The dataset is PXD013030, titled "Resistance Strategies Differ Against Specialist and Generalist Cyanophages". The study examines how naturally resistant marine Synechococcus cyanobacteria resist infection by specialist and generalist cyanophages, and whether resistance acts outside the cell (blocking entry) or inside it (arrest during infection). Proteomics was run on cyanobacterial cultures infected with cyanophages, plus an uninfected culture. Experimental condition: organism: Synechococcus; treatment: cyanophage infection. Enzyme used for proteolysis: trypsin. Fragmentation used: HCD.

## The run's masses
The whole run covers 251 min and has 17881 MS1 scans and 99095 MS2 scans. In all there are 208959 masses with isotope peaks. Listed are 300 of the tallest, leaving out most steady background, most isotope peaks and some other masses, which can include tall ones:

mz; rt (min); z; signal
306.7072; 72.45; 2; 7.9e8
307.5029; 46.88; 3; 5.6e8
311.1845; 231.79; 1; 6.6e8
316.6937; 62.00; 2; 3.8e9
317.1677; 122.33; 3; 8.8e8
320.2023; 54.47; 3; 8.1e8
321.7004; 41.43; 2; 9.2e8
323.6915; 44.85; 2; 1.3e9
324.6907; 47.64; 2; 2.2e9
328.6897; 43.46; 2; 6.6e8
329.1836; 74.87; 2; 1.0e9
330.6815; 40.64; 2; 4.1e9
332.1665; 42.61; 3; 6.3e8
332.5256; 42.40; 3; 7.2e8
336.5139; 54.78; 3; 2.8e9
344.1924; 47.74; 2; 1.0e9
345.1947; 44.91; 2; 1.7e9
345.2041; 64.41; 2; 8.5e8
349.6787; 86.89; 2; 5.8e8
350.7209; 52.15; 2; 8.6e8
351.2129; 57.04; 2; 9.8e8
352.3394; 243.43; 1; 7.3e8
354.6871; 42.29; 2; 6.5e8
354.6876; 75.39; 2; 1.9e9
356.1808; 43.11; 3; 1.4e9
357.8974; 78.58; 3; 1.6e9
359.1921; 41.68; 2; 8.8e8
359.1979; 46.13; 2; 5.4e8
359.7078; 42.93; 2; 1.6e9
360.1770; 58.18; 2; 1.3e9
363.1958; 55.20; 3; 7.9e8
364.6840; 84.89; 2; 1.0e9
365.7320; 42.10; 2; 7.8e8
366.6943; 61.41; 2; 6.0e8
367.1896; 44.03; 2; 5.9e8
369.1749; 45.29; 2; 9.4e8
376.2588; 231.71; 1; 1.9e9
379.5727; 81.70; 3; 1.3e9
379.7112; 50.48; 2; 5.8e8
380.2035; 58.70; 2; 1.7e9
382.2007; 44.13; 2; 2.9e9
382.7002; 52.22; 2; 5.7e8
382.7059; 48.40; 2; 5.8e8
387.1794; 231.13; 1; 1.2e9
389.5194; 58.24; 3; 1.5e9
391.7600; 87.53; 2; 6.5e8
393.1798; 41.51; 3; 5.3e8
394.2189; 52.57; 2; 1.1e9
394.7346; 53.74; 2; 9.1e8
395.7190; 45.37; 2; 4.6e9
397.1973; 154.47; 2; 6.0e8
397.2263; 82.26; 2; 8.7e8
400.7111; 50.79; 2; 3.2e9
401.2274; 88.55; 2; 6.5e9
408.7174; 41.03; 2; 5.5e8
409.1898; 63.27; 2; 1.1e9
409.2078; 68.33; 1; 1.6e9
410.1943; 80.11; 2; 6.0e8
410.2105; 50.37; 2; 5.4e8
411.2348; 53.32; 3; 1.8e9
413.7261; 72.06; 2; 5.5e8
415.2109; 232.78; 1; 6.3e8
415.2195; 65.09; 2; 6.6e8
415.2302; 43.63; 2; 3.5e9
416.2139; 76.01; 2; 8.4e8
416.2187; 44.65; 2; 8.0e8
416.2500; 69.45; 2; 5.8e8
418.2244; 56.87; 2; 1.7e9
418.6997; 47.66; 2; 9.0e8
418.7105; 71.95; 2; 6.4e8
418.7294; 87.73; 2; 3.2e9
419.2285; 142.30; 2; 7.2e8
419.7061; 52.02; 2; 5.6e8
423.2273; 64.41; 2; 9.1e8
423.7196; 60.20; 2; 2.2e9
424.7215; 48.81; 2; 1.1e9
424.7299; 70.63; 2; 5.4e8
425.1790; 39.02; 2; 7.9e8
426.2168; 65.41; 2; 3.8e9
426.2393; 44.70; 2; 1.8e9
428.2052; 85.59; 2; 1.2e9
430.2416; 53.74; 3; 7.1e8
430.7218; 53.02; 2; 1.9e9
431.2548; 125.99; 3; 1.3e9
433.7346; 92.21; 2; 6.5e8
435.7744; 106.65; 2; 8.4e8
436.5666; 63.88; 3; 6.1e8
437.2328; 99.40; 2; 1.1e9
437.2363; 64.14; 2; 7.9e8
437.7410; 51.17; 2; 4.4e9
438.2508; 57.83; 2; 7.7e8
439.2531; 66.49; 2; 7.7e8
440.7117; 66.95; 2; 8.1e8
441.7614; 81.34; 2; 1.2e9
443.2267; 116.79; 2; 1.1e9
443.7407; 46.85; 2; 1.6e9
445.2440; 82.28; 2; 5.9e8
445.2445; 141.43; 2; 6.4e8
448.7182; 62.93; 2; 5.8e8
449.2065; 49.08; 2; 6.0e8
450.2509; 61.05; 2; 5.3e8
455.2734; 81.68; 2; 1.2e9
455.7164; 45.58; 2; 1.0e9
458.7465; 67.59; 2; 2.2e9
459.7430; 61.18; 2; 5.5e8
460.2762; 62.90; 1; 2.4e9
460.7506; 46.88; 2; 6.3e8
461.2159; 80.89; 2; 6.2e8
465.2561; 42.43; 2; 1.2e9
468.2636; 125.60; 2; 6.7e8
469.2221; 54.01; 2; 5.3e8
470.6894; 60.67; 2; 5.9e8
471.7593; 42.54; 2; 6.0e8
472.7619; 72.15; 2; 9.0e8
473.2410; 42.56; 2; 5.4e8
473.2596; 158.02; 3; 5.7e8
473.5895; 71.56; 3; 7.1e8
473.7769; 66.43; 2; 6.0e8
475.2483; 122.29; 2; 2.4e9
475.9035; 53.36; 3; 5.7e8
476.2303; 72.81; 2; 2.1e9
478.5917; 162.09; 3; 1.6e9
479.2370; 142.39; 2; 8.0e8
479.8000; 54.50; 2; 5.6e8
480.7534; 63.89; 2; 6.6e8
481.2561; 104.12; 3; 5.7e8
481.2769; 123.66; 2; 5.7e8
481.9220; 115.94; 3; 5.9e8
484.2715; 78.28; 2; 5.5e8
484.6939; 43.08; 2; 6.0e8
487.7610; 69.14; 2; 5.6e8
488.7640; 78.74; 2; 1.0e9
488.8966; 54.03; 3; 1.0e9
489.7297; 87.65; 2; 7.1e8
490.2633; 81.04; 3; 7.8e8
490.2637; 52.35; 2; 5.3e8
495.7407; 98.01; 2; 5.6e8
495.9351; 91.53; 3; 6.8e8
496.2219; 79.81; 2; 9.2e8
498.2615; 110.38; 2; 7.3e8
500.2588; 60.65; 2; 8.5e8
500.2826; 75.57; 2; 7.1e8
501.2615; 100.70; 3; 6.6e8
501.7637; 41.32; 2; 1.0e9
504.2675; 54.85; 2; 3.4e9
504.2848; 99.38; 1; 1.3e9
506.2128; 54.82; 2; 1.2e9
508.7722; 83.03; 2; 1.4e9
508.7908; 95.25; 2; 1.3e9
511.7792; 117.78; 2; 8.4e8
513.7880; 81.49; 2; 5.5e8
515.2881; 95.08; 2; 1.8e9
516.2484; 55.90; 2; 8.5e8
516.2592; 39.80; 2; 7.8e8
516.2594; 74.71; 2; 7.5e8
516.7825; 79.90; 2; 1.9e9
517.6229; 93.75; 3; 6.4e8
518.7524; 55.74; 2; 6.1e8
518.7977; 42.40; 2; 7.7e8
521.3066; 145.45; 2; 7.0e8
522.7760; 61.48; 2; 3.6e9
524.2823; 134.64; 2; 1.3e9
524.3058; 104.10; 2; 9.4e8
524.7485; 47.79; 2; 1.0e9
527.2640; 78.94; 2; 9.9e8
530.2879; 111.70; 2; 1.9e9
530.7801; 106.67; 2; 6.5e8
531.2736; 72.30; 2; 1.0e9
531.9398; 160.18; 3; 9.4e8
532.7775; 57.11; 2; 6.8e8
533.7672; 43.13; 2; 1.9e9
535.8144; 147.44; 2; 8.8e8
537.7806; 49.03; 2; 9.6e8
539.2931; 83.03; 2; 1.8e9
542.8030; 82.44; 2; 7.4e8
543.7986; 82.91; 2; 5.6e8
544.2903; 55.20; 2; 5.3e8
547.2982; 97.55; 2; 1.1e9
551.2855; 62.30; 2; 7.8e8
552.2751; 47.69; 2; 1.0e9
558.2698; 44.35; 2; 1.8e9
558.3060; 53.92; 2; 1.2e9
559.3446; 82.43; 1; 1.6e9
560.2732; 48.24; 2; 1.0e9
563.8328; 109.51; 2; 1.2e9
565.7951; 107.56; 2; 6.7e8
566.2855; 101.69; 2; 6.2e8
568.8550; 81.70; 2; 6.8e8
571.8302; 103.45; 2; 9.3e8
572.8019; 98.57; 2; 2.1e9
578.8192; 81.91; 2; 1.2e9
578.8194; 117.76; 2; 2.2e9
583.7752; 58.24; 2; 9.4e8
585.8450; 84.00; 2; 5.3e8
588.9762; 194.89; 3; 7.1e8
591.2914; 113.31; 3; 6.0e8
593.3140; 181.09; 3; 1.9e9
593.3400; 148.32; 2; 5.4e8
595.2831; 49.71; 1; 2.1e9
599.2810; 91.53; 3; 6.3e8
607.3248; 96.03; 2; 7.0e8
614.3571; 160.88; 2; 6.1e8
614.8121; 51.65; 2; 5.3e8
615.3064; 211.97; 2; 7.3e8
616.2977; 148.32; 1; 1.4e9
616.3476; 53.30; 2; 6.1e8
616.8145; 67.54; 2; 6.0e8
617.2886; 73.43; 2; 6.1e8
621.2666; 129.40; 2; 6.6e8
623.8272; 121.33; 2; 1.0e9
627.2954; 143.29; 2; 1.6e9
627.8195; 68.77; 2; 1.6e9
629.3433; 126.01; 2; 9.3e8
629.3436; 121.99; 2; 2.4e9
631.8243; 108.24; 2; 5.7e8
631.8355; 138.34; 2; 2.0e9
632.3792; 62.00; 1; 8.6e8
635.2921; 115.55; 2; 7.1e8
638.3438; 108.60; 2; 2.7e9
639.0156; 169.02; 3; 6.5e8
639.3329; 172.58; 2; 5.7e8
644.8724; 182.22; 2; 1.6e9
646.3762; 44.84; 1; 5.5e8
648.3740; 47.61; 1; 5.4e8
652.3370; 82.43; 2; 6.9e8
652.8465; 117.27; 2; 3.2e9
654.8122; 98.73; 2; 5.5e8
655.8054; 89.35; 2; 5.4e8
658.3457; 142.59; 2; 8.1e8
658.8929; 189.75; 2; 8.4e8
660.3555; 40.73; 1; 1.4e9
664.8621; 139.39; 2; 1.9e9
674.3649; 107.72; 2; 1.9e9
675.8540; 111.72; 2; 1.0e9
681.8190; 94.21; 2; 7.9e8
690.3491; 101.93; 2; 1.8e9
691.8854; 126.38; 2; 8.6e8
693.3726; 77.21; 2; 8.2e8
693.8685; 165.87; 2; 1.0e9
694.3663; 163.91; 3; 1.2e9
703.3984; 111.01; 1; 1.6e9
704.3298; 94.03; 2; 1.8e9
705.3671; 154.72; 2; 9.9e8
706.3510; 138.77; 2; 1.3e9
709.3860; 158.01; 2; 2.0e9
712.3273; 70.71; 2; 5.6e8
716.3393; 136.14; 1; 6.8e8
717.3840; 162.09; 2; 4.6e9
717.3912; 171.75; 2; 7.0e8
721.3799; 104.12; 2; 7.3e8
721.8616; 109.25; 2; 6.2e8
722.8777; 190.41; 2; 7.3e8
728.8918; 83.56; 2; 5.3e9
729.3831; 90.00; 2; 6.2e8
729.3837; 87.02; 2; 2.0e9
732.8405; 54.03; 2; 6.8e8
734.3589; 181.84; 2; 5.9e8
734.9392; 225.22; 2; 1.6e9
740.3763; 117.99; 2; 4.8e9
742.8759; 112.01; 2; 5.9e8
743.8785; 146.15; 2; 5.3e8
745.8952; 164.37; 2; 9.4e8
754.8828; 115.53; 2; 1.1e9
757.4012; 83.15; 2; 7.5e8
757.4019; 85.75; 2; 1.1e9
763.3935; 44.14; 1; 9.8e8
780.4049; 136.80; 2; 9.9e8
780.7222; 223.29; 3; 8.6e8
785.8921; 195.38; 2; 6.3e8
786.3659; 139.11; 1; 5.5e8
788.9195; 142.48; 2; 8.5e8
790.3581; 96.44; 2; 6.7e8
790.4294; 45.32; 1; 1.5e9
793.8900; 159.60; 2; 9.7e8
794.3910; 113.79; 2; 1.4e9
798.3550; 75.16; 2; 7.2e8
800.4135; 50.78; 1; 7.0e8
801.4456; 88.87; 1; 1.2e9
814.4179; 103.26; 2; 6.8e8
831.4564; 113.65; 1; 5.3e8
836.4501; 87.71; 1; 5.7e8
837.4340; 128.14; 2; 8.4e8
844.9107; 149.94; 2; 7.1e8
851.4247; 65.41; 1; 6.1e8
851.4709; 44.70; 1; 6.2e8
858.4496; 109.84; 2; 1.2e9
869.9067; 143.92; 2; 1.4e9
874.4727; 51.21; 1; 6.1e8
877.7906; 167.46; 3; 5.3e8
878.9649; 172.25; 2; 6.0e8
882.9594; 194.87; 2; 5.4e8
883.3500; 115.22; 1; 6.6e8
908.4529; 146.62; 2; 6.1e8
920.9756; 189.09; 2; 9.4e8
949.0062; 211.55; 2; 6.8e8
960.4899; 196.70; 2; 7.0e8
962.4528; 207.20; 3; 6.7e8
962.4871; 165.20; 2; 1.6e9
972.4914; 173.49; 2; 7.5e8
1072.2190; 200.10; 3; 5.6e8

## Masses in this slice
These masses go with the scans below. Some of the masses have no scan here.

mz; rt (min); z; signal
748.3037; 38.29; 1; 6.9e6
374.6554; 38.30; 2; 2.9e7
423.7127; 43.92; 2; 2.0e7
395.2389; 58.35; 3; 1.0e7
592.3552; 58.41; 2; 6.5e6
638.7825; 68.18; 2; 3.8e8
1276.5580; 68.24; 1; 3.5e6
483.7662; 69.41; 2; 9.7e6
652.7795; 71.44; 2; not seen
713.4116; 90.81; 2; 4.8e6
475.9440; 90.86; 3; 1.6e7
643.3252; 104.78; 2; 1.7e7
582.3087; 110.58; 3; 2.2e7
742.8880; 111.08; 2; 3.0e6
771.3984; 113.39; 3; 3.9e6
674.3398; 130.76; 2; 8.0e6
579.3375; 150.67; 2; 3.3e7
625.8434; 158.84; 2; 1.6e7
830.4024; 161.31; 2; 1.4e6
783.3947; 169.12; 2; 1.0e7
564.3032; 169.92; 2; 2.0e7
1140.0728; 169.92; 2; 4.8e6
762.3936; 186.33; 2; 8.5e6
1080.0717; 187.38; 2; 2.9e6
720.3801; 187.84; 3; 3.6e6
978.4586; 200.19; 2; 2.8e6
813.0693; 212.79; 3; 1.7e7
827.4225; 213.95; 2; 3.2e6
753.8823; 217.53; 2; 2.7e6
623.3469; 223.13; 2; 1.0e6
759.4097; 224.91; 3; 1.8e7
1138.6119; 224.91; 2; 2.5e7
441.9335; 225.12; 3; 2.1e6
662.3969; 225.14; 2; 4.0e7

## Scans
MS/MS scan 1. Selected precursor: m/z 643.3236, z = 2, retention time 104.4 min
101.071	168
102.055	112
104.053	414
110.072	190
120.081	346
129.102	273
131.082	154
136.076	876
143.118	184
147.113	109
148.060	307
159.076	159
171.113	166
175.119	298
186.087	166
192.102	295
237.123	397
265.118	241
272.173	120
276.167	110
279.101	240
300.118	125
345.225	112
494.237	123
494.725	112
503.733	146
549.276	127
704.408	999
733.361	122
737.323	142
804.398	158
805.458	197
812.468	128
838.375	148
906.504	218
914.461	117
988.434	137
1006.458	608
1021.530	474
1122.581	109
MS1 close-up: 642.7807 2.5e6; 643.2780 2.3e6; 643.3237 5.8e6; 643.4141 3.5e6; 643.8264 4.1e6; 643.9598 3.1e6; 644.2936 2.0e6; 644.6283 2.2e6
What it could be:
#1 YTDTTPYVVAR (near certain, 99%)
Peak assignments: 704.408 is y6, 136.076 is Y immonium, 1021.530 is y9, 237.123 is a2, 175.119 is y1, 265.118 is b2, 906.504 is y8, 805.458 is y7, 143.118 is VA-28 internal, 171.113 is VA internal, 345.225 is y3, 1122.581 is y10

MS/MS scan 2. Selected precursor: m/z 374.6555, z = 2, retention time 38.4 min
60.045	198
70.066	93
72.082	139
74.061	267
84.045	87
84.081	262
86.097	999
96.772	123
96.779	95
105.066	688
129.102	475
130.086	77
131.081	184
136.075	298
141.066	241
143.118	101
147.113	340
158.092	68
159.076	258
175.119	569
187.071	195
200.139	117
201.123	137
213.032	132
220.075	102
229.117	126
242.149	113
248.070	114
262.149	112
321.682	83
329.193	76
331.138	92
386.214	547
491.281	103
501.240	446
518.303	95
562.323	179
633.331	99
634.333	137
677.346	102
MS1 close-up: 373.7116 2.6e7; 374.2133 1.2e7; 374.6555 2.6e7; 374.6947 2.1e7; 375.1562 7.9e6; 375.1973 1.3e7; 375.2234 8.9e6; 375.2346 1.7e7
What it could be:
#1 SC[Carbamidomethyl]DGPGR (near certain, 99%)
Peak assignments: 175.119 is y1, 386.214 is y4, 501.240 is y5, 60.045 is a1, 248.070 is b2, 220.075 is a2, 70.066 is P immonium, 331.138 is y6(2+), 329.193 is y3, 158.092 is y1-17

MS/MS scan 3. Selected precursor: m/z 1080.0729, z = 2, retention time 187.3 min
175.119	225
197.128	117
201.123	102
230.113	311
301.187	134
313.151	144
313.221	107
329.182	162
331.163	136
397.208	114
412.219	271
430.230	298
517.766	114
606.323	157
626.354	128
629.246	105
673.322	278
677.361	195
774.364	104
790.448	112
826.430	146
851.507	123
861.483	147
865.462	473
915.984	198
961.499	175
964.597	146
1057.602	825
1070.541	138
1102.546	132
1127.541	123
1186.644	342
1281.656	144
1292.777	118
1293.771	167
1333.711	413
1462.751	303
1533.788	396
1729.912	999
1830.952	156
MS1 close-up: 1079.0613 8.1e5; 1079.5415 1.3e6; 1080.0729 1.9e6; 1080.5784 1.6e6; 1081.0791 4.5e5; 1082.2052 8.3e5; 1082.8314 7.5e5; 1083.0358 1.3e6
What it could be:
#1 TGAVTPVAEFEPVALAGTSVSR (near certain, 99%)
Peak assignments: 1729.912 is y17, 1057.602 is y11, 865.462 is y17(2+), 1333.711 is y13, 1533.788 is y15, 1186.644 is y12, 230.113 is b3, 1462.751 is y14, 430.230 is b5, 673.322 is PVAEFE internal, 412.219 is b5-18, 175.119 is y1, 915.984 is y18(2+), 677.361 is y7, 329.182 is b4, 606.323 is y6, 1830.952 is y18, 861.483 is y9, 826.430 is b9, 301.187 is a4, 1102.546 is b11, 626.354 is b7, 197.128 is PV internal, 397.208 is PVAE internal, 790.448 is y8, 201.123 is VT internal

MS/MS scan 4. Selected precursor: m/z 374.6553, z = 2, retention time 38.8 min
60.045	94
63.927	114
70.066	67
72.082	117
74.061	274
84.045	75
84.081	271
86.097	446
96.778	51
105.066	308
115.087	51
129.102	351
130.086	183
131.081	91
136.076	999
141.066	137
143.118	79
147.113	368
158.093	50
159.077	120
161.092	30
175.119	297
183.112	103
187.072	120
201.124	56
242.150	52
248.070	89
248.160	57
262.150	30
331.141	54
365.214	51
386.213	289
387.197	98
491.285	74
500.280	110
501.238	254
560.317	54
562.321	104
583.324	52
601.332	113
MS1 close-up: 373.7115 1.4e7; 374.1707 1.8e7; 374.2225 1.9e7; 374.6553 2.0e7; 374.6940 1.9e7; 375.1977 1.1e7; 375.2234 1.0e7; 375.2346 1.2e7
Same precursor as scan 2 and at about the same time. Recurring here: that scan's b2, y1, y4, y5 and y6(2+).
What it could be:
#1 SC[Carbamidomethyl]DGPGR (very likely, 95%)
Peak assignments: 175.119 is y1, 386.213 is y4, 501.238 is y5, 60.045 is a1, 248.070 is b2, 70.066 is P immonium, 331.141 is y6(2+), 158.093 is y1-17

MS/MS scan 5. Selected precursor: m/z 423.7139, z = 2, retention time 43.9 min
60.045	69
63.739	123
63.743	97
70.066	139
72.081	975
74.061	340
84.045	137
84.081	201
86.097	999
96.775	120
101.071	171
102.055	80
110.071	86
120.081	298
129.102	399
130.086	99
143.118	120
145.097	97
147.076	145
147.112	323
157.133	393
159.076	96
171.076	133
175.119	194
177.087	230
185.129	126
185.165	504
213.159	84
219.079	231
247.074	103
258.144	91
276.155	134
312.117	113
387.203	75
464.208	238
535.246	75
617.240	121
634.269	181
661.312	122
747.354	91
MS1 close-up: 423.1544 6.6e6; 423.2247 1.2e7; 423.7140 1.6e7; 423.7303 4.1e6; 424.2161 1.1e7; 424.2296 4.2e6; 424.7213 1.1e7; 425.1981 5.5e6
What it could be:
#1 VLQDDEK (near certain, 98%)
Peak assignments: 86.097 is L/I immonium, 72.081 is V immonium, 185.165 is a2, 129.102 is y1-18, 147.112 is y1, 84.081 is K-17 immonium, 634.269 is y5, 101.071 is Q immonium, 84.045 is E-18 immonium, 276.155 is y2, 617.240 is y5-17, 130.086 is y1-17, 258.144 is y2-18, 747.354 is y6, 213.159 is b2, 102.055 is E immonium

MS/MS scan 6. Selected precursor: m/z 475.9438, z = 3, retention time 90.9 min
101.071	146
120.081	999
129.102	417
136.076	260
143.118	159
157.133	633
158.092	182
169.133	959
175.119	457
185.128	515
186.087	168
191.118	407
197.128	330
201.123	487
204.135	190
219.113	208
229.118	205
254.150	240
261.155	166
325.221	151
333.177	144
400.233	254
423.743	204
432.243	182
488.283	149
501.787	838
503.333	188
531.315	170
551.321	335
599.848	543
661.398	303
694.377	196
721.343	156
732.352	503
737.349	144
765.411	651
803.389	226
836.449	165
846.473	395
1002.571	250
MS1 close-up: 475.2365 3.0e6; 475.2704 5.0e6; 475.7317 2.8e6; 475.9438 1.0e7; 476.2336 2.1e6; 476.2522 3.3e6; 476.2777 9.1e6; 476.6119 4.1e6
What it could be:
#1 GGIPVGVGQGTTVKR (near certain, 99%)
Peak assignments: 501.787 is y10(2+), 599.848 is y12(2+), 175.119 is y1, 846.473 is y8, 551.321 is y11(2+), 661.398 is y6, 400.233 is y12(3+), 1002.571 is y10, 254.150 is PVG internal, 423.743 is y8(2+), 503.333 is y4, 158.092 is y1-17, 101.071 is Q immonium

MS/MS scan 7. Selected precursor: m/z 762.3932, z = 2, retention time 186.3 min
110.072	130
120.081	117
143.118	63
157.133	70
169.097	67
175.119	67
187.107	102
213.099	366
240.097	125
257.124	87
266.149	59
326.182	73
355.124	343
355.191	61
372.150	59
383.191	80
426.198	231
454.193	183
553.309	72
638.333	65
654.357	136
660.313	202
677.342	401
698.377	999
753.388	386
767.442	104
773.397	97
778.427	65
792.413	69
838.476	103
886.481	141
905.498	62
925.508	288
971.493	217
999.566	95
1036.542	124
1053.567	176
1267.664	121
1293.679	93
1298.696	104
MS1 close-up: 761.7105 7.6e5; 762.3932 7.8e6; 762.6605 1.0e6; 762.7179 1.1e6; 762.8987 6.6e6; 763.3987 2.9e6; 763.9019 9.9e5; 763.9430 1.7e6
What it could be:
#1 QQDVQSALTNLIHG (near certain, 99%)
Peak assignments: 753.388 is prec-18(2+), 213.099 is y2, 355.124 is b3-17, 925.508 is y9, 454.193 is b4-17, 1053.567 is y10, 654.357 is y6, 110.072 is H immonium, 240.097 is b2-17, 1036.542 is y10-17, 1267.664 is y12, 767.442 is y7, 838.476 is y8, 1293.679 is b12-18, 257.124 is b2, 326.182 is y3, 553.309 is y5, 372.150 is b3

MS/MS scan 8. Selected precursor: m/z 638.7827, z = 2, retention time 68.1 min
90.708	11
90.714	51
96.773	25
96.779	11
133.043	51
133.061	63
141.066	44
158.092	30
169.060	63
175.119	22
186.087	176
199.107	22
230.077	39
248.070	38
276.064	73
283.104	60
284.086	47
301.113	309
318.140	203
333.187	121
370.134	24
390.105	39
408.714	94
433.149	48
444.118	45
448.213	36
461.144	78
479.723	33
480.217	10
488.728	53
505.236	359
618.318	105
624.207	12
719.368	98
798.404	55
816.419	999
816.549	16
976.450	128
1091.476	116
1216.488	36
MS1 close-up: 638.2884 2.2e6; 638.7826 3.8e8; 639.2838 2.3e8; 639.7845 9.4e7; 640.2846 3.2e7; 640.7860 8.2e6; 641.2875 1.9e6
What it could be:
#1 ANDC[Carbamidomethyl]PTIGDSAR (near certain, 99%)
Peak assignments: 816.419 is y8, 505.236 is y5, 301.113 is b3, 186.087 is b2, 976.450 is y9, 333.187 is y3, 1091.476 is y10, 618.318 is y6, 719.368 is y7, 408.714 is y8(2+), 461.144 is b4, 276.064 is DC[Carbamidomethyl] internal, 169.060 is b2-17, 283.104 is b3-18, 798.404 is y8-18, 488.728 is y9(2+), 133.043 is C(cam) immonium, 433.149 is a4, 284.086 is b3-17, 444.118 is b4-17, 390.105 is NDC[Carbamidomethyl] internal, 230.077 is ND internal, 248.070 is DC[Carbamidomethyl]-28 internal, 448.213 is y4, 479.723 is y9-18(2+), 158.092 is a2, 175.119 is y1, 199.107 is PT internal, 480.217 is y9-17(2+)

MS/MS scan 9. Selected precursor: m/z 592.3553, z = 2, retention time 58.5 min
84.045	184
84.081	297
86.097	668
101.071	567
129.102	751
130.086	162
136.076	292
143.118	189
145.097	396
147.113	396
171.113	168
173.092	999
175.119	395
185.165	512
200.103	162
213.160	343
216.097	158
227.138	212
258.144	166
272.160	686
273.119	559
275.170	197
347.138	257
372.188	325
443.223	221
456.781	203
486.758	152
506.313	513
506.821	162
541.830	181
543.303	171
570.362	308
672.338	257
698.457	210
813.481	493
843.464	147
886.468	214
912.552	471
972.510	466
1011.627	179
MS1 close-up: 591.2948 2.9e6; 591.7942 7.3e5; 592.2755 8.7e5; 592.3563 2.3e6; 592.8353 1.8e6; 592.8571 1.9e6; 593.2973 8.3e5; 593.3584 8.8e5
What it could be:
#1 TAVVDKPVVQK (near certain, 99%)
Peak assignments: 173.092 is b2, 129.102 is y1-18, 272.160 is b3, 101.071 is Q immonium, 506.313 is y9(2+), 813.481 is y7, 912.552 is y8, 145.097 is a2, 147.113 is y1, 570.362 is y5, 84.081 is K-17 immonium, 698.457 is y6, 456.781 is y8(2+), 275.170 is y2, 143.118 is AV-28 internal, 84.045 is Q-17 immonium, 541.830 is y10(2+), 1011.627 is y9, 171.113 is AV internal, 258.144 is y2-17, 130.086 is y1-17

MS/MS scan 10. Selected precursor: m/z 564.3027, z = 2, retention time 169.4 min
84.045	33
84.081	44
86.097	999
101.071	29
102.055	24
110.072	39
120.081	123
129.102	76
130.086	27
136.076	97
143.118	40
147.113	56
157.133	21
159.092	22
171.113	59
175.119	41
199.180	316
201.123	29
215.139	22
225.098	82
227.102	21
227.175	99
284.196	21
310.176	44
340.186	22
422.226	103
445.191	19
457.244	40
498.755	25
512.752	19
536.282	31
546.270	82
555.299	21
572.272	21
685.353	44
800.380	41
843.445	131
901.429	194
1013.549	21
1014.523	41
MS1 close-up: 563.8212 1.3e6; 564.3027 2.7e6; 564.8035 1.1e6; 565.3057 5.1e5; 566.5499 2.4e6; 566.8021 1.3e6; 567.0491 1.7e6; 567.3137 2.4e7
What it could be:
#1 LLTDLDFYK (near certain, 99%)
Peak assignments: 86.097 is L/I immonium, 199.180 is a2, 901.429 is y7, 120.081 is F immonium, 227.175 is b2, 136.076 is Y immonium, 129.102 is y1-18, 147.113 is y1, 685.353 is y5, 84.081 is K-17 immonium, 310.176 is y2, 800.380 is y6, 1014.523 is y8, 457.244 is y3, 130.086 is y1-17, 498.755 is y8-18(2+), 215.139 is LT internal, 555.299 is prec-18(2+), 572.272 is y4, 445.191 is TDLD internal

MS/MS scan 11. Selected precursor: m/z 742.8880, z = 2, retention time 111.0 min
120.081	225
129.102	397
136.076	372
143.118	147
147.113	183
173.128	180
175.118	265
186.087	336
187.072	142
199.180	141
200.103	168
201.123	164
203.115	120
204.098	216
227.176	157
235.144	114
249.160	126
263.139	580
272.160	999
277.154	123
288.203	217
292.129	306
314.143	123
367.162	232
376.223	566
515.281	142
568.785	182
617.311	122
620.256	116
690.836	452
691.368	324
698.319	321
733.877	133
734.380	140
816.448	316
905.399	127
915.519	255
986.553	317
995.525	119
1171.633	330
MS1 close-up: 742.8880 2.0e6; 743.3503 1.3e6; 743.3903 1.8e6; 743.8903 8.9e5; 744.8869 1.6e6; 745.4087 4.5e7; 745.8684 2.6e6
What it could be:
#1 GGAQGQAVDIEIQAK (very likely, 90%)
Peak assignments: 129.102 is y1-18, 186.087 is b3, 1171.633 is y11, 986.553 is y9, 816.448 is y7, 915.519 is y8, 147.113 is y1, 201.123 is y2-17, 734.380 is prec-17(2+), 733.877 is prec-18(2+), 314.143 is b4

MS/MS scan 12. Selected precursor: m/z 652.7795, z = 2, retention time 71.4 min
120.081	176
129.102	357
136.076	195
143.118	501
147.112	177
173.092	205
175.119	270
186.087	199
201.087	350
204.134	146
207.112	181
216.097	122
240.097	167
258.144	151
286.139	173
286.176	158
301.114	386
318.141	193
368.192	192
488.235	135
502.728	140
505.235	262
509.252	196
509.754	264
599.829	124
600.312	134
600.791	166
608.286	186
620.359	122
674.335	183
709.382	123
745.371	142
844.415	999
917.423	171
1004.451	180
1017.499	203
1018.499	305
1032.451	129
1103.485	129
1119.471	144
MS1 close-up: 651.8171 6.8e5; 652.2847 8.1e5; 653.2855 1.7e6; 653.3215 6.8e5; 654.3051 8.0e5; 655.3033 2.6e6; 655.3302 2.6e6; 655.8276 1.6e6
What it could be:
#1 ANDC[Carbamidomethyl]PT[Formyl]IGDSAR (long shot, 35%)
Peak assignments: 844.415 is y8, 301.114 is b3, 175.119 is y1, 505.235 is y5, 186.087 is b2, 1004.451 is y9, 286.139 is IGD internal, 1119.471 is y10, 502.728 is y9(2+), 600.312 is y6-18

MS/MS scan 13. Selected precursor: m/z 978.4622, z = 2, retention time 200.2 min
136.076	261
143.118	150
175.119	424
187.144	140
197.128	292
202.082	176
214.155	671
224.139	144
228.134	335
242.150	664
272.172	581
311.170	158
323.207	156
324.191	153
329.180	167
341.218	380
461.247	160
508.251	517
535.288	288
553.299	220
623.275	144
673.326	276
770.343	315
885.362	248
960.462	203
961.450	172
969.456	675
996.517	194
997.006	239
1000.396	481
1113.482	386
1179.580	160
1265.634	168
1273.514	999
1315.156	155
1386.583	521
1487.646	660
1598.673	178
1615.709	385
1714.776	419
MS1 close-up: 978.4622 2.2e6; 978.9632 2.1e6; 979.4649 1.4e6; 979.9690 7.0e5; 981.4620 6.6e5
What it could be:
#1 QIVQTLC[Carbamidomethyl]LDDFDGFER (near certain, 99%)
Peak assignments: 1273.514 is y10, 969.456 is prec-18(2+), 214.155 is a2, 242.150 is b2, 1487.646 is y12, 1386.583 is y11, 508.251 is y4, 1000.396 is y8, 175.119 is y1, 1714.776 is y14, 1113.482 is y9, 1615.709 is y13, 341.218 is b3, 228.134 is VQ internal, 770.343 is y6, 885.362 is y7, 553.299 is b5-17, 1598.673 is y13-17, 329.180 is VQT internal, 311.170 is VQT-18 internal, 323.207 is b3-18, 324.191 is b3-17, 224.139 is b2-18, 623.275 is y5

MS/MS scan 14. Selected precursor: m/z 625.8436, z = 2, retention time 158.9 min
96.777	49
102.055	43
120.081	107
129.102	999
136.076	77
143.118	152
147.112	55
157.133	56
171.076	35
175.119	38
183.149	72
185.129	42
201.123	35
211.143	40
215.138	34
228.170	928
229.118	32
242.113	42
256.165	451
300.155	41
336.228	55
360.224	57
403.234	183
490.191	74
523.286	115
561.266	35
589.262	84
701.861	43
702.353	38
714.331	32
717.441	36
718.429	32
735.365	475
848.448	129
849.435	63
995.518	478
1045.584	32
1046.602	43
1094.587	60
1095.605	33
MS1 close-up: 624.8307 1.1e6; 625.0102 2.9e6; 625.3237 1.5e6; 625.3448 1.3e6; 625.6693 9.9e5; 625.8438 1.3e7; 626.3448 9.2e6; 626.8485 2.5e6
What it could be:
#1 [Carbamidomethyl]-VVFLPDYNVK (very likely, 85%)
Peak assignments: 129.102 is a1, 228.170 is a2, 995.518 is y8, 735.365 is y6, 256.165 is b2, 403.234 is b3, 848.448 is y7, 523.286 is y4, 120.081 is F immonium, 589.262 is PDYNV internal, 136.076 is Y immonium, 490.191 is PDYN internal, 183.149 is LP-28 internal, 1094.587 is y9, 360.224 is y3, 147.112 is y1, 211.143 is LP internal

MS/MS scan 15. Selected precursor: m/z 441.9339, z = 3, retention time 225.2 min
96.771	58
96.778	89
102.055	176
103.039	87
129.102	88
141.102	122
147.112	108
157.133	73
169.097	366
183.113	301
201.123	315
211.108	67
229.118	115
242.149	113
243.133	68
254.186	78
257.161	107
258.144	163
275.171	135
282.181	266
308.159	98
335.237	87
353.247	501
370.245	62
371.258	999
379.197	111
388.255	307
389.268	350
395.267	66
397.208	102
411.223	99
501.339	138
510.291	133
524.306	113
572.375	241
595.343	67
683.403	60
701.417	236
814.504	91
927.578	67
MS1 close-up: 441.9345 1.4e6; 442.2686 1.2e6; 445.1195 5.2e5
What it could be:
#1 EVPAILEALLQK (near certain, 99%)
Peak assignments: 201.123 is a2, 388.255 is y3, 282.181 is PAI internal, 572.375 is y5, 701.417 is y6, 102.055 is a1, 258.144 is y2-17, 501.339 is y4, 275.171 is y2, 510.291 is b5, 229.118 is b2, 524.306 is PAILE internal, 379.197 is b4-18, 147.112 is y1, 257.161 is y2-18, 397.208 is b4, 308.159 is b3-18, 814.504 is y7, 129.102 is y1-18, 211.108 is b2-18, 595.343 is PAILEA internal, 927.578 is y8, 395.267 is PAIL internal, 370.245 is y3-18, 683.403 is y6-18

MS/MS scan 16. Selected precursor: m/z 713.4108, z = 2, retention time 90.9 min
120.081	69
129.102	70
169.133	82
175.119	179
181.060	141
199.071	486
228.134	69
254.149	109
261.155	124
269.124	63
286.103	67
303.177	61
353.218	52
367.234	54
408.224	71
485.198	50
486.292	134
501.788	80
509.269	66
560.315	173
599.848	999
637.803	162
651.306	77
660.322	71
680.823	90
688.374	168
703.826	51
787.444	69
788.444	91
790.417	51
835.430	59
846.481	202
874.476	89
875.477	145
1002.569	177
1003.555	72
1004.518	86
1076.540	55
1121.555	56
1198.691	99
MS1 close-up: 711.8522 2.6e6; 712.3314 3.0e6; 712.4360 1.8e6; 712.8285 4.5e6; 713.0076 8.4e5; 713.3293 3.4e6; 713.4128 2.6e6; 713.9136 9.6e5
Same neutral mass as scan 6, at another charge and at about the same time. Shared peaks include that scan's y1, y8, y10, y10(2+) and y12(2+).
What it could be:
#1 GGIPVGVGQGTTVKR (very likely, 90%)
Peak assignments: 599.848 is y12(2+), 846.481 is y8, 175.119 is y1, 1002.569 is y10, 254.149 is PVG internal, 1198.691 is y12, 501.788 is y10(2+), 228.134 is b3, 367.234 is GIPV internal, 353.218 is PVGV internal

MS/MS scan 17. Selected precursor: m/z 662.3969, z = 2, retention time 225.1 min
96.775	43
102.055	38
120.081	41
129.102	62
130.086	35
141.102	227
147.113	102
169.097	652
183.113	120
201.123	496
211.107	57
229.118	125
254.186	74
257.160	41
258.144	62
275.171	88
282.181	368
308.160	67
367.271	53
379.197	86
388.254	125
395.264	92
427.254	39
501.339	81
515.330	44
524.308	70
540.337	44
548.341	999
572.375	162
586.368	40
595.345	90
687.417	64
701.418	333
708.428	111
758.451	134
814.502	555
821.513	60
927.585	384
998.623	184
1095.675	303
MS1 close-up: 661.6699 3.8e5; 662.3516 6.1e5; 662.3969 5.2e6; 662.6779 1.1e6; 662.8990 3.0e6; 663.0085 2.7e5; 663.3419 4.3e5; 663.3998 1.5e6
The same neutral mass as scan 15, at another charge and at about the same time. Recurring here: that scan's y1, y2, y3, y4, y5, y6, y7 and y8.
What it could be:
#1 EVPAILEALLQK (near certain, 99%)
Peak assignments: 548.341 is y10(2+), 169.097 is PA internal, 814.502 is y7, 201.123 is a2, 927.585 is y8, 282.181 is PAI internal, 701.418 is y6, 1095.675 is y10, 141.102 is PA-28 internal, 998.623 is y9, 572.375 is y5, 229.118 is b2, 388.254 is y3, 147.113 is y1, 395.264 is PAIL internal, 595.345 is PAILEA internal, 275.171 is y2, 379.197 is b4-18, 501.339 is y4, 524.308 is PAILE internal, 308.160 is b3-18, 129.102 is y1-18, 258.144 is y2-17, 211.107 is b2-18, 257.160 is y2-18, 427.254 is AILE internal, 102.055 is a1, 130.086 is y1-17

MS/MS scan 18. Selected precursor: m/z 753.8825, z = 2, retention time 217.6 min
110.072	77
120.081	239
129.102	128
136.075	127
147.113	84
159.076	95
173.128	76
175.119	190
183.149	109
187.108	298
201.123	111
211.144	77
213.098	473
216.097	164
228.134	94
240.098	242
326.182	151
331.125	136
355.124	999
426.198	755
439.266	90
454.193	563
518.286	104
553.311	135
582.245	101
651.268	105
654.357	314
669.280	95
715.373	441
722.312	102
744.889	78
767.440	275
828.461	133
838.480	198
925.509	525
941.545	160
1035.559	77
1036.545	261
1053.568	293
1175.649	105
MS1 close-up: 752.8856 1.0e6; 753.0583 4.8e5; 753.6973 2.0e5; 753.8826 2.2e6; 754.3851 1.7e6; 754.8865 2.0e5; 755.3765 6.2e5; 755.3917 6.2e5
Against scan 7, this peptide measures about 17.02 Da lighter. The peaks in common include that scan's y2, y3, y5, y6, y7, y8, y9 and y10. Shifted by that mass: that scan's b2 to 240.098, b3 to 355.124.
What it could be:
#1 [Gln->pyro-Glu]-QQDVQSALTNLIHG (near certain, 99%)
Peak assignments: 355.124 is b3, 426.198 is a4, 454.193 is b4, 925.509 is y9, 213.098 is y2, 654.357 is y6, 1053.568 is y10, 767.440 is y7, 1036.545 is y10-17, 240.098 is b2, 838.480 is y8, 216.097 is QS internal, 326.182 is y3, 553.311 is y5, 651.268 is b6-18, 518.286 is y10-18(2+), 722.312 is b7-18, 669.280 is b6, 159.076 is SA internal, 228.134 is VQ internal, 439.266 is y4, 110.072 is H immonium, 1035.559 is y10-18

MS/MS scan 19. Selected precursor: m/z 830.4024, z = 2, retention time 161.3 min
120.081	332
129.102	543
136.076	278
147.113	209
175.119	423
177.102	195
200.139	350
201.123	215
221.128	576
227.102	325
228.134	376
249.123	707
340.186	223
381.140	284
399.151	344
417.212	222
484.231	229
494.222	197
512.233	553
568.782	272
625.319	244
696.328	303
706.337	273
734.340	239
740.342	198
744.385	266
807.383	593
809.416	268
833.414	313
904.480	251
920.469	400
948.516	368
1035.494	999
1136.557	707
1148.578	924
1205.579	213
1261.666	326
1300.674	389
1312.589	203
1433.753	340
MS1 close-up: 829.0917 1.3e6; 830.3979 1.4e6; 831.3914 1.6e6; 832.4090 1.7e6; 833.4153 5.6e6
What it could be:
#1 N[Deamidated]GPELLDITTDNTQK (very likely, 90%)
Peak assignments: 1035.494 is y9, 1148.578 is y10, 807.383 is y7, 512.233 is b5, 129.102 is y1-18, 920.469 is y8, 399.151 is b4, 1261.666 is y11, 381.140 is b4-18, 706.337 is y6, 744.385 is y13(2+), 625.319 is b6, 340.186 is PEL internal, 147.113 is y1, 740.342 is b7, 494.222 is b5-18

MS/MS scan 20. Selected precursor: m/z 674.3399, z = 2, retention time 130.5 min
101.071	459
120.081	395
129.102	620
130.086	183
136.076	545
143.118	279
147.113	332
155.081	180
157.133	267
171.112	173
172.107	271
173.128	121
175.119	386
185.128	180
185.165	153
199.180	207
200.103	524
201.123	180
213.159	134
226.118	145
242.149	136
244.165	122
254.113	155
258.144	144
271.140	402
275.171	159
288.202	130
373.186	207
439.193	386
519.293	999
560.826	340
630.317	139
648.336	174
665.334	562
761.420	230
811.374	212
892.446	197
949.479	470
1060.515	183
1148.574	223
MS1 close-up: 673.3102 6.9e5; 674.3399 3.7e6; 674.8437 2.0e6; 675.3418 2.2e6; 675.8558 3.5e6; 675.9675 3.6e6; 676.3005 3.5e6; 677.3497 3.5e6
What it could be:
#1 QAAQGMLEPFQK (near certain, 99%)
Peak assignments: 519.293 is y4, 129.102 is y1-18, 665.334 is prec-18(2+), 200.103 is b2, 949.479 is y8, 101.071 is a1, 271.140 is b3, 120.081 is F immonium, 439.193 is b5-17, 147.113 is y1, 172.107 is a2, 761.420 is y6, 1148.574 is y10, 811.374 is b8-18, 373.186 is PFQ internal, 130.086 is y1-17, 1060.515 is y9-17, 648.336 is y5, 275.171 is y2, 254.113 is b3-17, 258.144 is y2-17

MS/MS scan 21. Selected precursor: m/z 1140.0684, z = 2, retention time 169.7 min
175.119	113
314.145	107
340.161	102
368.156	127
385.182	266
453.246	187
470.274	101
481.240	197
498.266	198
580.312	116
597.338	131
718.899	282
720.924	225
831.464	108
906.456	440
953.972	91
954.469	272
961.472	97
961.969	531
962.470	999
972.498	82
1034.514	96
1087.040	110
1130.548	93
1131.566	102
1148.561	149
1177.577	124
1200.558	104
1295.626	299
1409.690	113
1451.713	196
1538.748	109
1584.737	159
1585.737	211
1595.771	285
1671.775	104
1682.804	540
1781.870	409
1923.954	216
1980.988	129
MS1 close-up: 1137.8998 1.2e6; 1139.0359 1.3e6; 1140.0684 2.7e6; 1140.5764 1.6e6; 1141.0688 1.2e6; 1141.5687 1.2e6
What it could be:
#1 AGANAIVSGSGVFNQPDYAEAIK (near certain, 99%)
Peak assignments: 1682.804 is y16, 906.456 is y8, 1781.870 is y17, 1295.626 is y11, 1595.771 is y15, 385.182 is b5, 498.266 is b6, 481.240 is b6-17, 1451.713 is y13, 1148.561 is y10, 597.338 is b7, 368.156 is b5-17, 580.312 is b7-17, 1538.748 is y14, 314.145 is b4, 340.161 is NQP internal, 1131.566 is b13, 470.274 is a6, 1034.514 is y9, 1130.548 is y10-18

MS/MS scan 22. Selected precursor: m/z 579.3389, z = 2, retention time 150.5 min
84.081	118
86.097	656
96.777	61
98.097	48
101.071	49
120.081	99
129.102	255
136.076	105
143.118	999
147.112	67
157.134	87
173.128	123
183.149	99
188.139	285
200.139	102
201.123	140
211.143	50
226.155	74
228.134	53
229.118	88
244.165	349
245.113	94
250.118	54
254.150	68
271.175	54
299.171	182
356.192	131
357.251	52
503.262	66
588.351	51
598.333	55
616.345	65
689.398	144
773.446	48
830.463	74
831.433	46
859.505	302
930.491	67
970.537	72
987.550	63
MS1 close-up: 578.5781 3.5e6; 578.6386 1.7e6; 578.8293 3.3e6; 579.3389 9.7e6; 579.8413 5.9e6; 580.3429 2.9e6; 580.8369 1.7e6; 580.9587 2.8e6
What it could be:
#1 [Carbamidomethyl]-IQGIGAGFIPK (likely, 75%)
Peak assignments: 143.118 is a1, 86.097 is L/I immonium, 244.165 is y2, 859.505 is y9, 129.102 is y1-18, 299.171 is b2, 689.398 is y7, 356.192 is b3, 84.081 is K-17 immonium, 183.149 is IP-28 internal, 120.081 is F immonium, 226.155 is y2-18, 970.537 is y10-17, 147.112 is y1, 271.175 is a2, 228.134 is GIG internal, 357.251 is y3, 211.143 is IP internal, 101.071 is Q immonium

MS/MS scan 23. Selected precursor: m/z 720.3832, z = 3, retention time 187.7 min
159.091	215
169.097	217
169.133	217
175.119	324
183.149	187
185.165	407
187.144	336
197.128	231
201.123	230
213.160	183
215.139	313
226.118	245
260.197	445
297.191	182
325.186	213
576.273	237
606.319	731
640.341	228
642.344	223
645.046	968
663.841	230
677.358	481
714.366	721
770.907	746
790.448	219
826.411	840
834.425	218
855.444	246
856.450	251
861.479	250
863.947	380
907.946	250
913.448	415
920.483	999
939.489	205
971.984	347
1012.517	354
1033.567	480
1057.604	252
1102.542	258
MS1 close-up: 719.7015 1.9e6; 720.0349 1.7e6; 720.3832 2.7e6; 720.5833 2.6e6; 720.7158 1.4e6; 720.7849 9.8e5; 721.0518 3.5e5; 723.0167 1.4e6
The same neutral mass as scan 3, at another charge and at about the same time. Recurring here: scan 3's b11, y1, y6, y7, y8, y9 and y11.
What it could be:
#1 TGAVTPVAEFEPVALAGTSVSR (very likely, 90%)
Peak assignments: 606.319 is y6, 677.358 is y7, 175.119 is y1, 1102.542 is b11, 1057.604 is y11, 856.450 is y17-18(2+), 861.479 is y9, 790.448 is y8

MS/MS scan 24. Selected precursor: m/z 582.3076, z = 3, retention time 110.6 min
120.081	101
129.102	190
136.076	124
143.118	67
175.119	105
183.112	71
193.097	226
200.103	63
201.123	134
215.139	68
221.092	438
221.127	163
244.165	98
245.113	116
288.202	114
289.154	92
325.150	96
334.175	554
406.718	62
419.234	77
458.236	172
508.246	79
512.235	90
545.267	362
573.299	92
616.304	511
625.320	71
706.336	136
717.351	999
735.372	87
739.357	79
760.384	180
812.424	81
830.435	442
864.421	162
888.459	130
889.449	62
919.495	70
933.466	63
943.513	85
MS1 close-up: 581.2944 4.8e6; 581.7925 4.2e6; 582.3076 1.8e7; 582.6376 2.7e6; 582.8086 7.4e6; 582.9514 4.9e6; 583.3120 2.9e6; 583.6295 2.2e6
What it could be: none found

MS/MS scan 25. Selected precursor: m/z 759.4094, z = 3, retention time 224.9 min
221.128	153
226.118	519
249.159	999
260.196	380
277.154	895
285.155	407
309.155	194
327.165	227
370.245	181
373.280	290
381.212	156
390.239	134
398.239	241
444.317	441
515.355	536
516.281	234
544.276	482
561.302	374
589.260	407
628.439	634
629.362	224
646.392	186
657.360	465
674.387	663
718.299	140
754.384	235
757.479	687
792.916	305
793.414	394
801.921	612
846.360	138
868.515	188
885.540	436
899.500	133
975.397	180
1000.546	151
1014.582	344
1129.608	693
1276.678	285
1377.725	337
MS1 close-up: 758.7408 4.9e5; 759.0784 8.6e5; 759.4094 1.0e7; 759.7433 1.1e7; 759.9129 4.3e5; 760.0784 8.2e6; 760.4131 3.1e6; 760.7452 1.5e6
What it could be:
#1 LYIGNLPQTFDEQELAALIK (near certain, 99%)
Peak assignments: 249.159 is a2, 277.154 is b2, 1129.608 is y10, 757.479 is y7, 674.387 is b6, 628.439 is y6, 801.921 is y14(2+), 515.355 is y5, 226.118 is PQ internal, 544.276 is b5-17, 657.360 is b6-17, 444.317 is y4, 885.540 is y8, 589.260 is PQTFD internal, 285.155 is IGN internal, 793.414 is y14-17(2+), 260.196 is y2, 561.302 is b5, 1014.582 is y9, 1377.725 is y12, 792.916 is y14-18(2+), 373.280 is y3, 1276.678 is y11, 398.239 is IGNL internal, 327.165 is PQT internal, 309.155 is PQT-18 internal, 868.515 is y8-17, 646.392 is a6, 1000.546 is b9, 718.299 is PQTFDE internal, 390.239 is b3, 899.500 is b8

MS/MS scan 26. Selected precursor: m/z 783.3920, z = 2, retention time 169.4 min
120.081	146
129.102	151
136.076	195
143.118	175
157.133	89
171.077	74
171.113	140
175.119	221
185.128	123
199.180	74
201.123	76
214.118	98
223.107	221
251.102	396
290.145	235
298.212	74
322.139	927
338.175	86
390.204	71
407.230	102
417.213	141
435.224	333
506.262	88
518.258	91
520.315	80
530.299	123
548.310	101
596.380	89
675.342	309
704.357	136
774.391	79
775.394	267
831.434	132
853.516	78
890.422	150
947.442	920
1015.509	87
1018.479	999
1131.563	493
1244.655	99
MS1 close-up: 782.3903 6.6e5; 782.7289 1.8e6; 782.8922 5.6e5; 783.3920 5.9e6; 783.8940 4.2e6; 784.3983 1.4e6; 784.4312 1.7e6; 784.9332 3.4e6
What it could be:
#1 SYALLAGDASVLDDR (near certain, 99%)
Peak assignments: 1018.479 is y10, 322.139 is b3, 947.442 is y9, 1131.563 is y11, 251.102 is b2, 435.224 is b4, 775.394 is y7, 290.145 is y2, 223.107 is a2, 175.119 is y1, 136.076 is Y immonium, 890.422 is y8, 417.213 is b4-18, 704.357 is y6, 185.128 is AL internal, 530.299 is b5-18, 407.230 is a4, 548.310 is b5, 1244.655 is y12, 518.258 is y4, 157.133 is AL-28 internal, 520.315 is a5, 774.391 is prec-18(2+), 298.212 is ALL internal

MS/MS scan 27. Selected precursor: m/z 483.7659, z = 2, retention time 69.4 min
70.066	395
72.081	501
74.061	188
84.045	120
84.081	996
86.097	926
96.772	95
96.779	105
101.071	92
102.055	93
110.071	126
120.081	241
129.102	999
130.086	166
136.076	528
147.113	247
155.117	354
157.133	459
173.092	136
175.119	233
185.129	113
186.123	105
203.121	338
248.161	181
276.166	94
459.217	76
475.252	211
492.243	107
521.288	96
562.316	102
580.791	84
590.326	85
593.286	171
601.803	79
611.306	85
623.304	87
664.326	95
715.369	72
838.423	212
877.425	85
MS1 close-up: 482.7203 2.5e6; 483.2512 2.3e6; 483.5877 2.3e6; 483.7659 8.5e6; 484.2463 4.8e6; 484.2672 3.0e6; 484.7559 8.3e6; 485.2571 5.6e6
What it could be:
#1 KGSADFLTK (near certain, 99%)
Peak assignments: 129.102 is y1-18, 84.081 is K-17 immonium, 86.097 is L/I immonium, 147.113 is y1, 120.081 is F immonium, 838.423 is y8, 475.252 is prec-17(2+), 74.061 is T immonium, 248.161 is y2, 130.086 is y1-17, 186.123 is b2, 459.217 is b5

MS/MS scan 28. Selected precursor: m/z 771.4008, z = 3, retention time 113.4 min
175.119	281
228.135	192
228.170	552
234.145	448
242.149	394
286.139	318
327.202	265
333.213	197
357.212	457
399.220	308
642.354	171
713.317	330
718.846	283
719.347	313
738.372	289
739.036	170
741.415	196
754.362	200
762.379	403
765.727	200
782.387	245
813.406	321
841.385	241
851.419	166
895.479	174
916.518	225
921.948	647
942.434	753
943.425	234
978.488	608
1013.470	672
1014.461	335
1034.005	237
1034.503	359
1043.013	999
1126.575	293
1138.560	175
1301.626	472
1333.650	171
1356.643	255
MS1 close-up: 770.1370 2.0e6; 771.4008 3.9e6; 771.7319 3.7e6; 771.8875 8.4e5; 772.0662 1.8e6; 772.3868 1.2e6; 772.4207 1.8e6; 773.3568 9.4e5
What it could be:
#1 VKELGDVSKTELATQC[Carbamidomethyl]GYVSK (near certain, 99%)
Peak assignments: 1043.013 is y19(2+), 942.434 is y8, 1013.470 is y9, 921.948 is y17(2+), 978.488 is y18(2+), 228.170 is b2, 357.212 is b3, 234.145 is y2, 1034.503 is y19-17(2+), 286.139 is LGD internal, 738.372 is y20(3+), 1356.643 is y12, 841.385 is y7, 1034.005 is y19-18(2+), 765.727 is prec-17(3+), 333.213 is y3, 741.415 is b7

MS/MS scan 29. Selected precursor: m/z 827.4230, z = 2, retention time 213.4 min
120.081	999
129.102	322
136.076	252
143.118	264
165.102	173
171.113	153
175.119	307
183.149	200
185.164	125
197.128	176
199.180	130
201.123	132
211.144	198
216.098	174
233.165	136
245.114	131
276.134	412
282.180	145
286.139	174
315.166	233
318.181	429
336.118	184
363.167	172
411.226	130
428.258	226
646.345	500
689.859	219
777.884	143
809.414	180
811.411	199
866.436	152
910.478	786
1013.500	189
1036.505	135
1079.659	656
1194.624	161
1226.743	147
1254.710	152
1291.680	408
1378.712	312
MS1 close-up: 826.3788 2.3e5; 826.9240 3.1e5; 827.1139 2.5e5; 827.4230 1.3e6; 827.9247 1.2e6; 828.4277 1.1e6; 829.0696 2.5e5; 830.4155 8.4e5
What it could be:
#1 FQSPGGGLVNLDFFR (very likely, 90%)
Peak assignments: 120.081 is F immonium, 910.478 is y7, 646.345 is y12(2+), 276.134 is b2, 1291.680 is y12, 1378.712 is y13, 175.119 is y1, 143.118 is GL-28 internal, 689.859 is y13(2+), 811.411 is y6, 216.098 is QS internal, 363.167 is b3, 1194.624 is y11, 171.113 is GL internal

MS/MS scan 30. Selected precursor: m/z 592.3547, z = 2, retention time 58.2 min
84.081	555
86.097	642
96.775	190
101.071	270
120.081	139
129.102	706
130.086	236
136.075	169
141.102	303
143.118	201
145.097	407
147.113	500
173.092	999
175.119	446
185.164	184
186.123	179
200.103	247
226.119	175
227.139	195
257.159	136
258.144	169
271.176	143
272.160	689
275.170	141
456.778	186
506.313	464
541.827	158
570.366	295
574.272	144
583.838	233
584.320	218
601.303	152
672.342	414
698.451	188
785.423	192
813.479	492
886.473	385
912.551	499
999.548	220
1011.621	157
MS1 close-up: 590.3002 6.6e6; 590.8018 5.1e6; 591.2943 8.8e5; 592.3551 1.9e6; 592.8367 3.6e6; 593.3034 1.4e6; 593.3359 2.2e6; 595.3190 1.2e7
The same precursor as scan 9 and at about the same time. Recurring here: scan 9's y5, y6, y7, y8, y8(2+), y9, y9(2+) and y10(2+).
What it could be:
#1 TAVVDKPVVQK (near certain, 99%)
Peak assignments: 173.092 is b2, 129.102 is y1-18, 272.160 is b3, 84.081 is K-17 immonium, 147.113 is y1, 912.551 is y8, 813.479 is y7, 506.313 is y9(2+), 145.097 is a2, 570.366 is y5, 101.071 is Q immonium, 130.086 is y1-17, 583.838 is prec-17(2+), 698.451 is y6, 456.778 is y8(2+), 258.144 is y2-17, 541.827 is y10(2+), 1011.621 is y9, 275.170 is y2, 257.159 is y2-18

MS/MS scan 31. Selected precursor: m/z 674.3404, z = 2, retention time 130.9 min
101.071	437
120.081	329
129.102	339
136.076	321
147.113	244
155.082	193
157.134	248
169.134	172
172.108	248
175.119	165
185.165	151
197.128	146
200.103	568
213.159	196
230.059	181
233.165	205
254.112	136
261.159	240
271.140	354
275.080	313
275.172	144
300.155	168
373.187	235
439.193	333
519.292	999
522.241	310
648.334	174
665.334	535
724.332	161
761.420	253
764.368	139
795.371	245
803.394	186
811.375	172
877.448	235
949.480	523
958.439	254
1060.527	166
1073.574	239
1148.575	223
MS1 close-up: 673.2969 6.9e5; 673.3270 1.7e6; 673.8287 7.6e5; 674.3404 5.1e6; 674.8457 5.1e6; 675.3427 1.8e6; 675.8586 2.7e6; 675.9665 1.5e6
Same precursor as scan 20 and at about the same time. The peaks in common include scan 20's b3, y1, y2, y4, y5, y6, y8 and y10.
What it could be:
#1 QAAQGMLEPFQK (near certain, 99%)
Peak assignments: 519.292 is y4, 200.103 is b2, 665.334 is prec-18(2+), 949.480 is y8, 101.071 is a1, 271.140 is b3, 129.102 is y1-18, 439.193 is b5-17, 120.081 is F immonium, 761.420 is y6, 172.108 is a2, 147.113 is y1, 373.187 is PFQ internal, 1148.575 is y10, 648.334 is y5, 811.375 is b8-18, 275.172 is y2, 254.112 is b3-17

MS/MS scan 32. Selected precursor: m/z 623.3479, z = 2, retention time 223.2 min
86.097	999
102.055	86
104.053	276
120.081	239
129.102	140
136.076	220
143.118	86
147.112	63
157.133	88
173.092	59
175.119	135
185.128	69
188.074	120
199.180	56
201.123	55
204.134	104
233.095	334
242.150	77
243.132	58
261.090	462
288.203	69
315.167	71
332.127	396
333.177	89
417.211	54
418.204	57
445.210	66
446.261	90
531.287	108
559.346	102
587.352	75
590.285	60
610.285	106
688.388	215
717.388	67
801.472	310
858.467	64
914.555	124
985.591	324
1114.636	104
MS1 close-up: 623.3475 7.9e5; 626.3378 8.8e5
What it could be:
#1 MEALLELLEGK (very likely, 90%)
Peak assignments: 86.097 is L/I immonium, 261.090 is b2, 332.127 is b3, 233.095 is a2, 985.591 is y9, 801.472 is y7, 104.053 is M immonium, 688.388 is y6, 129.102 is y1-18, 914.555 is y8, 1114.636 is y10, 204.134 is y2, 559.346 is y5, 446.261 is y4, 333.177 is y3, 157.133 is AL-28 internal, 102.055 is E immonium, 315.167 is y3-18, 185.128 is AL internal, 445.210 is b4, 147.112 is y1, 243.132 is LE internal

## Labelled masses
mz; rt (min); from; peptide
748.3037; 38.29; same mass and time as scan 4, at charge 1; SC[Carbamidomethyl]DGPGR
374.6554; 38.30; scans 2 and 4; SC[Carbamidomethyl]DGPGR
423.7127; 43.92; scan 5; VLQDDEK
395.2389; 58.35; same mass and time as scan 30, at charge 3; TAVVDKPVVQK
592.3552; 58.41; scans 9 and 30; TAVVDKPVVQK
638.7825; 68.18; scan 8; ANDC[Carbamidomethyl]PTIGDSAR
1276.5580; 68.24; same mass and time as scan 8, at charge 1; ANDC[Carbamidomethyl]PTIGDSAR
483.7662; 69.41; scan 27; KGSADFLTK
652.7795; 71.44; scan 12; ANDC[Carbamidomethyl]PT[Formyl]IGDSAR (only a guess)
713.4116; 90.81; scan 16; GGIPVGVGQGTTVKR
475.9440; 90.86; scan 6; GGIPVGVGQGTTVKR
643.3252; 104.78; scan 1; YTDTTPYVVAR
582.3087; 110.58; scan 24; unassigned
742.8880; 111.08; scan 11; GGAQGQAVDIEIQAK
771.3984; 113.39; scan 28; VKELGDVSKTELATQC[Carbamidomethyl]GYVSK
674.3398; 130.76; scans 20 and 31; QAAQGMLEPFQK
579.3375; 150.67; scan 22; [Carbamidomethyl]-IQGIGAGFIPK (uncertain)
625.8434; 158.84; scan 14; [Carbamidomethyl]-VVFLPDYNVK
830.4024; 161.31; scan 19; N[Deamidated]GPELLDITTDNTQK
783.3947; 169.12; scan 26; SYALLAGDASVLDDR
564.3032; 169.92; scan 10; LLTDLDFYK
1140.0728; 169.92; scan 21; AGANAIVSGSGVFNQPDYAEAIK
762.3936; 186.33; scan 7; QQDVQSALTNLIHG
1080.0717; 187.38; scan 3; TGAVTPVAEFEPVALAGTSVSR
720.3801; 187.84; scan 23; TGAVTPVAEFEPVALAGTSVSR
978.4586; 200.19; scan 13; QIVQTLC[Carbamidomethyl]LDDFDGFER
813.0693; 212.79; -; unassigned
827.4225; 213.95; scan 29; FQSPGGGLVNLDFFR
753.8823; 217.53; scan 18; [Gln->pyro-Glu]-QQDVQSALTNLIHG
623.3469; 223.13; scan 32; MEALLELLEGK
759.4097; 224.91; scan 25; LYIGNLPQTFDEQELAALIK
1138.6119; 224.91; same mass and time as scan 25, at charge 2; LYIGNLPQTFDEQELAALIK
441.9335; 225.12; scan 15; EVPAILEALLQK
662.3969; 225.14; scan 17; EVPAILEALLQK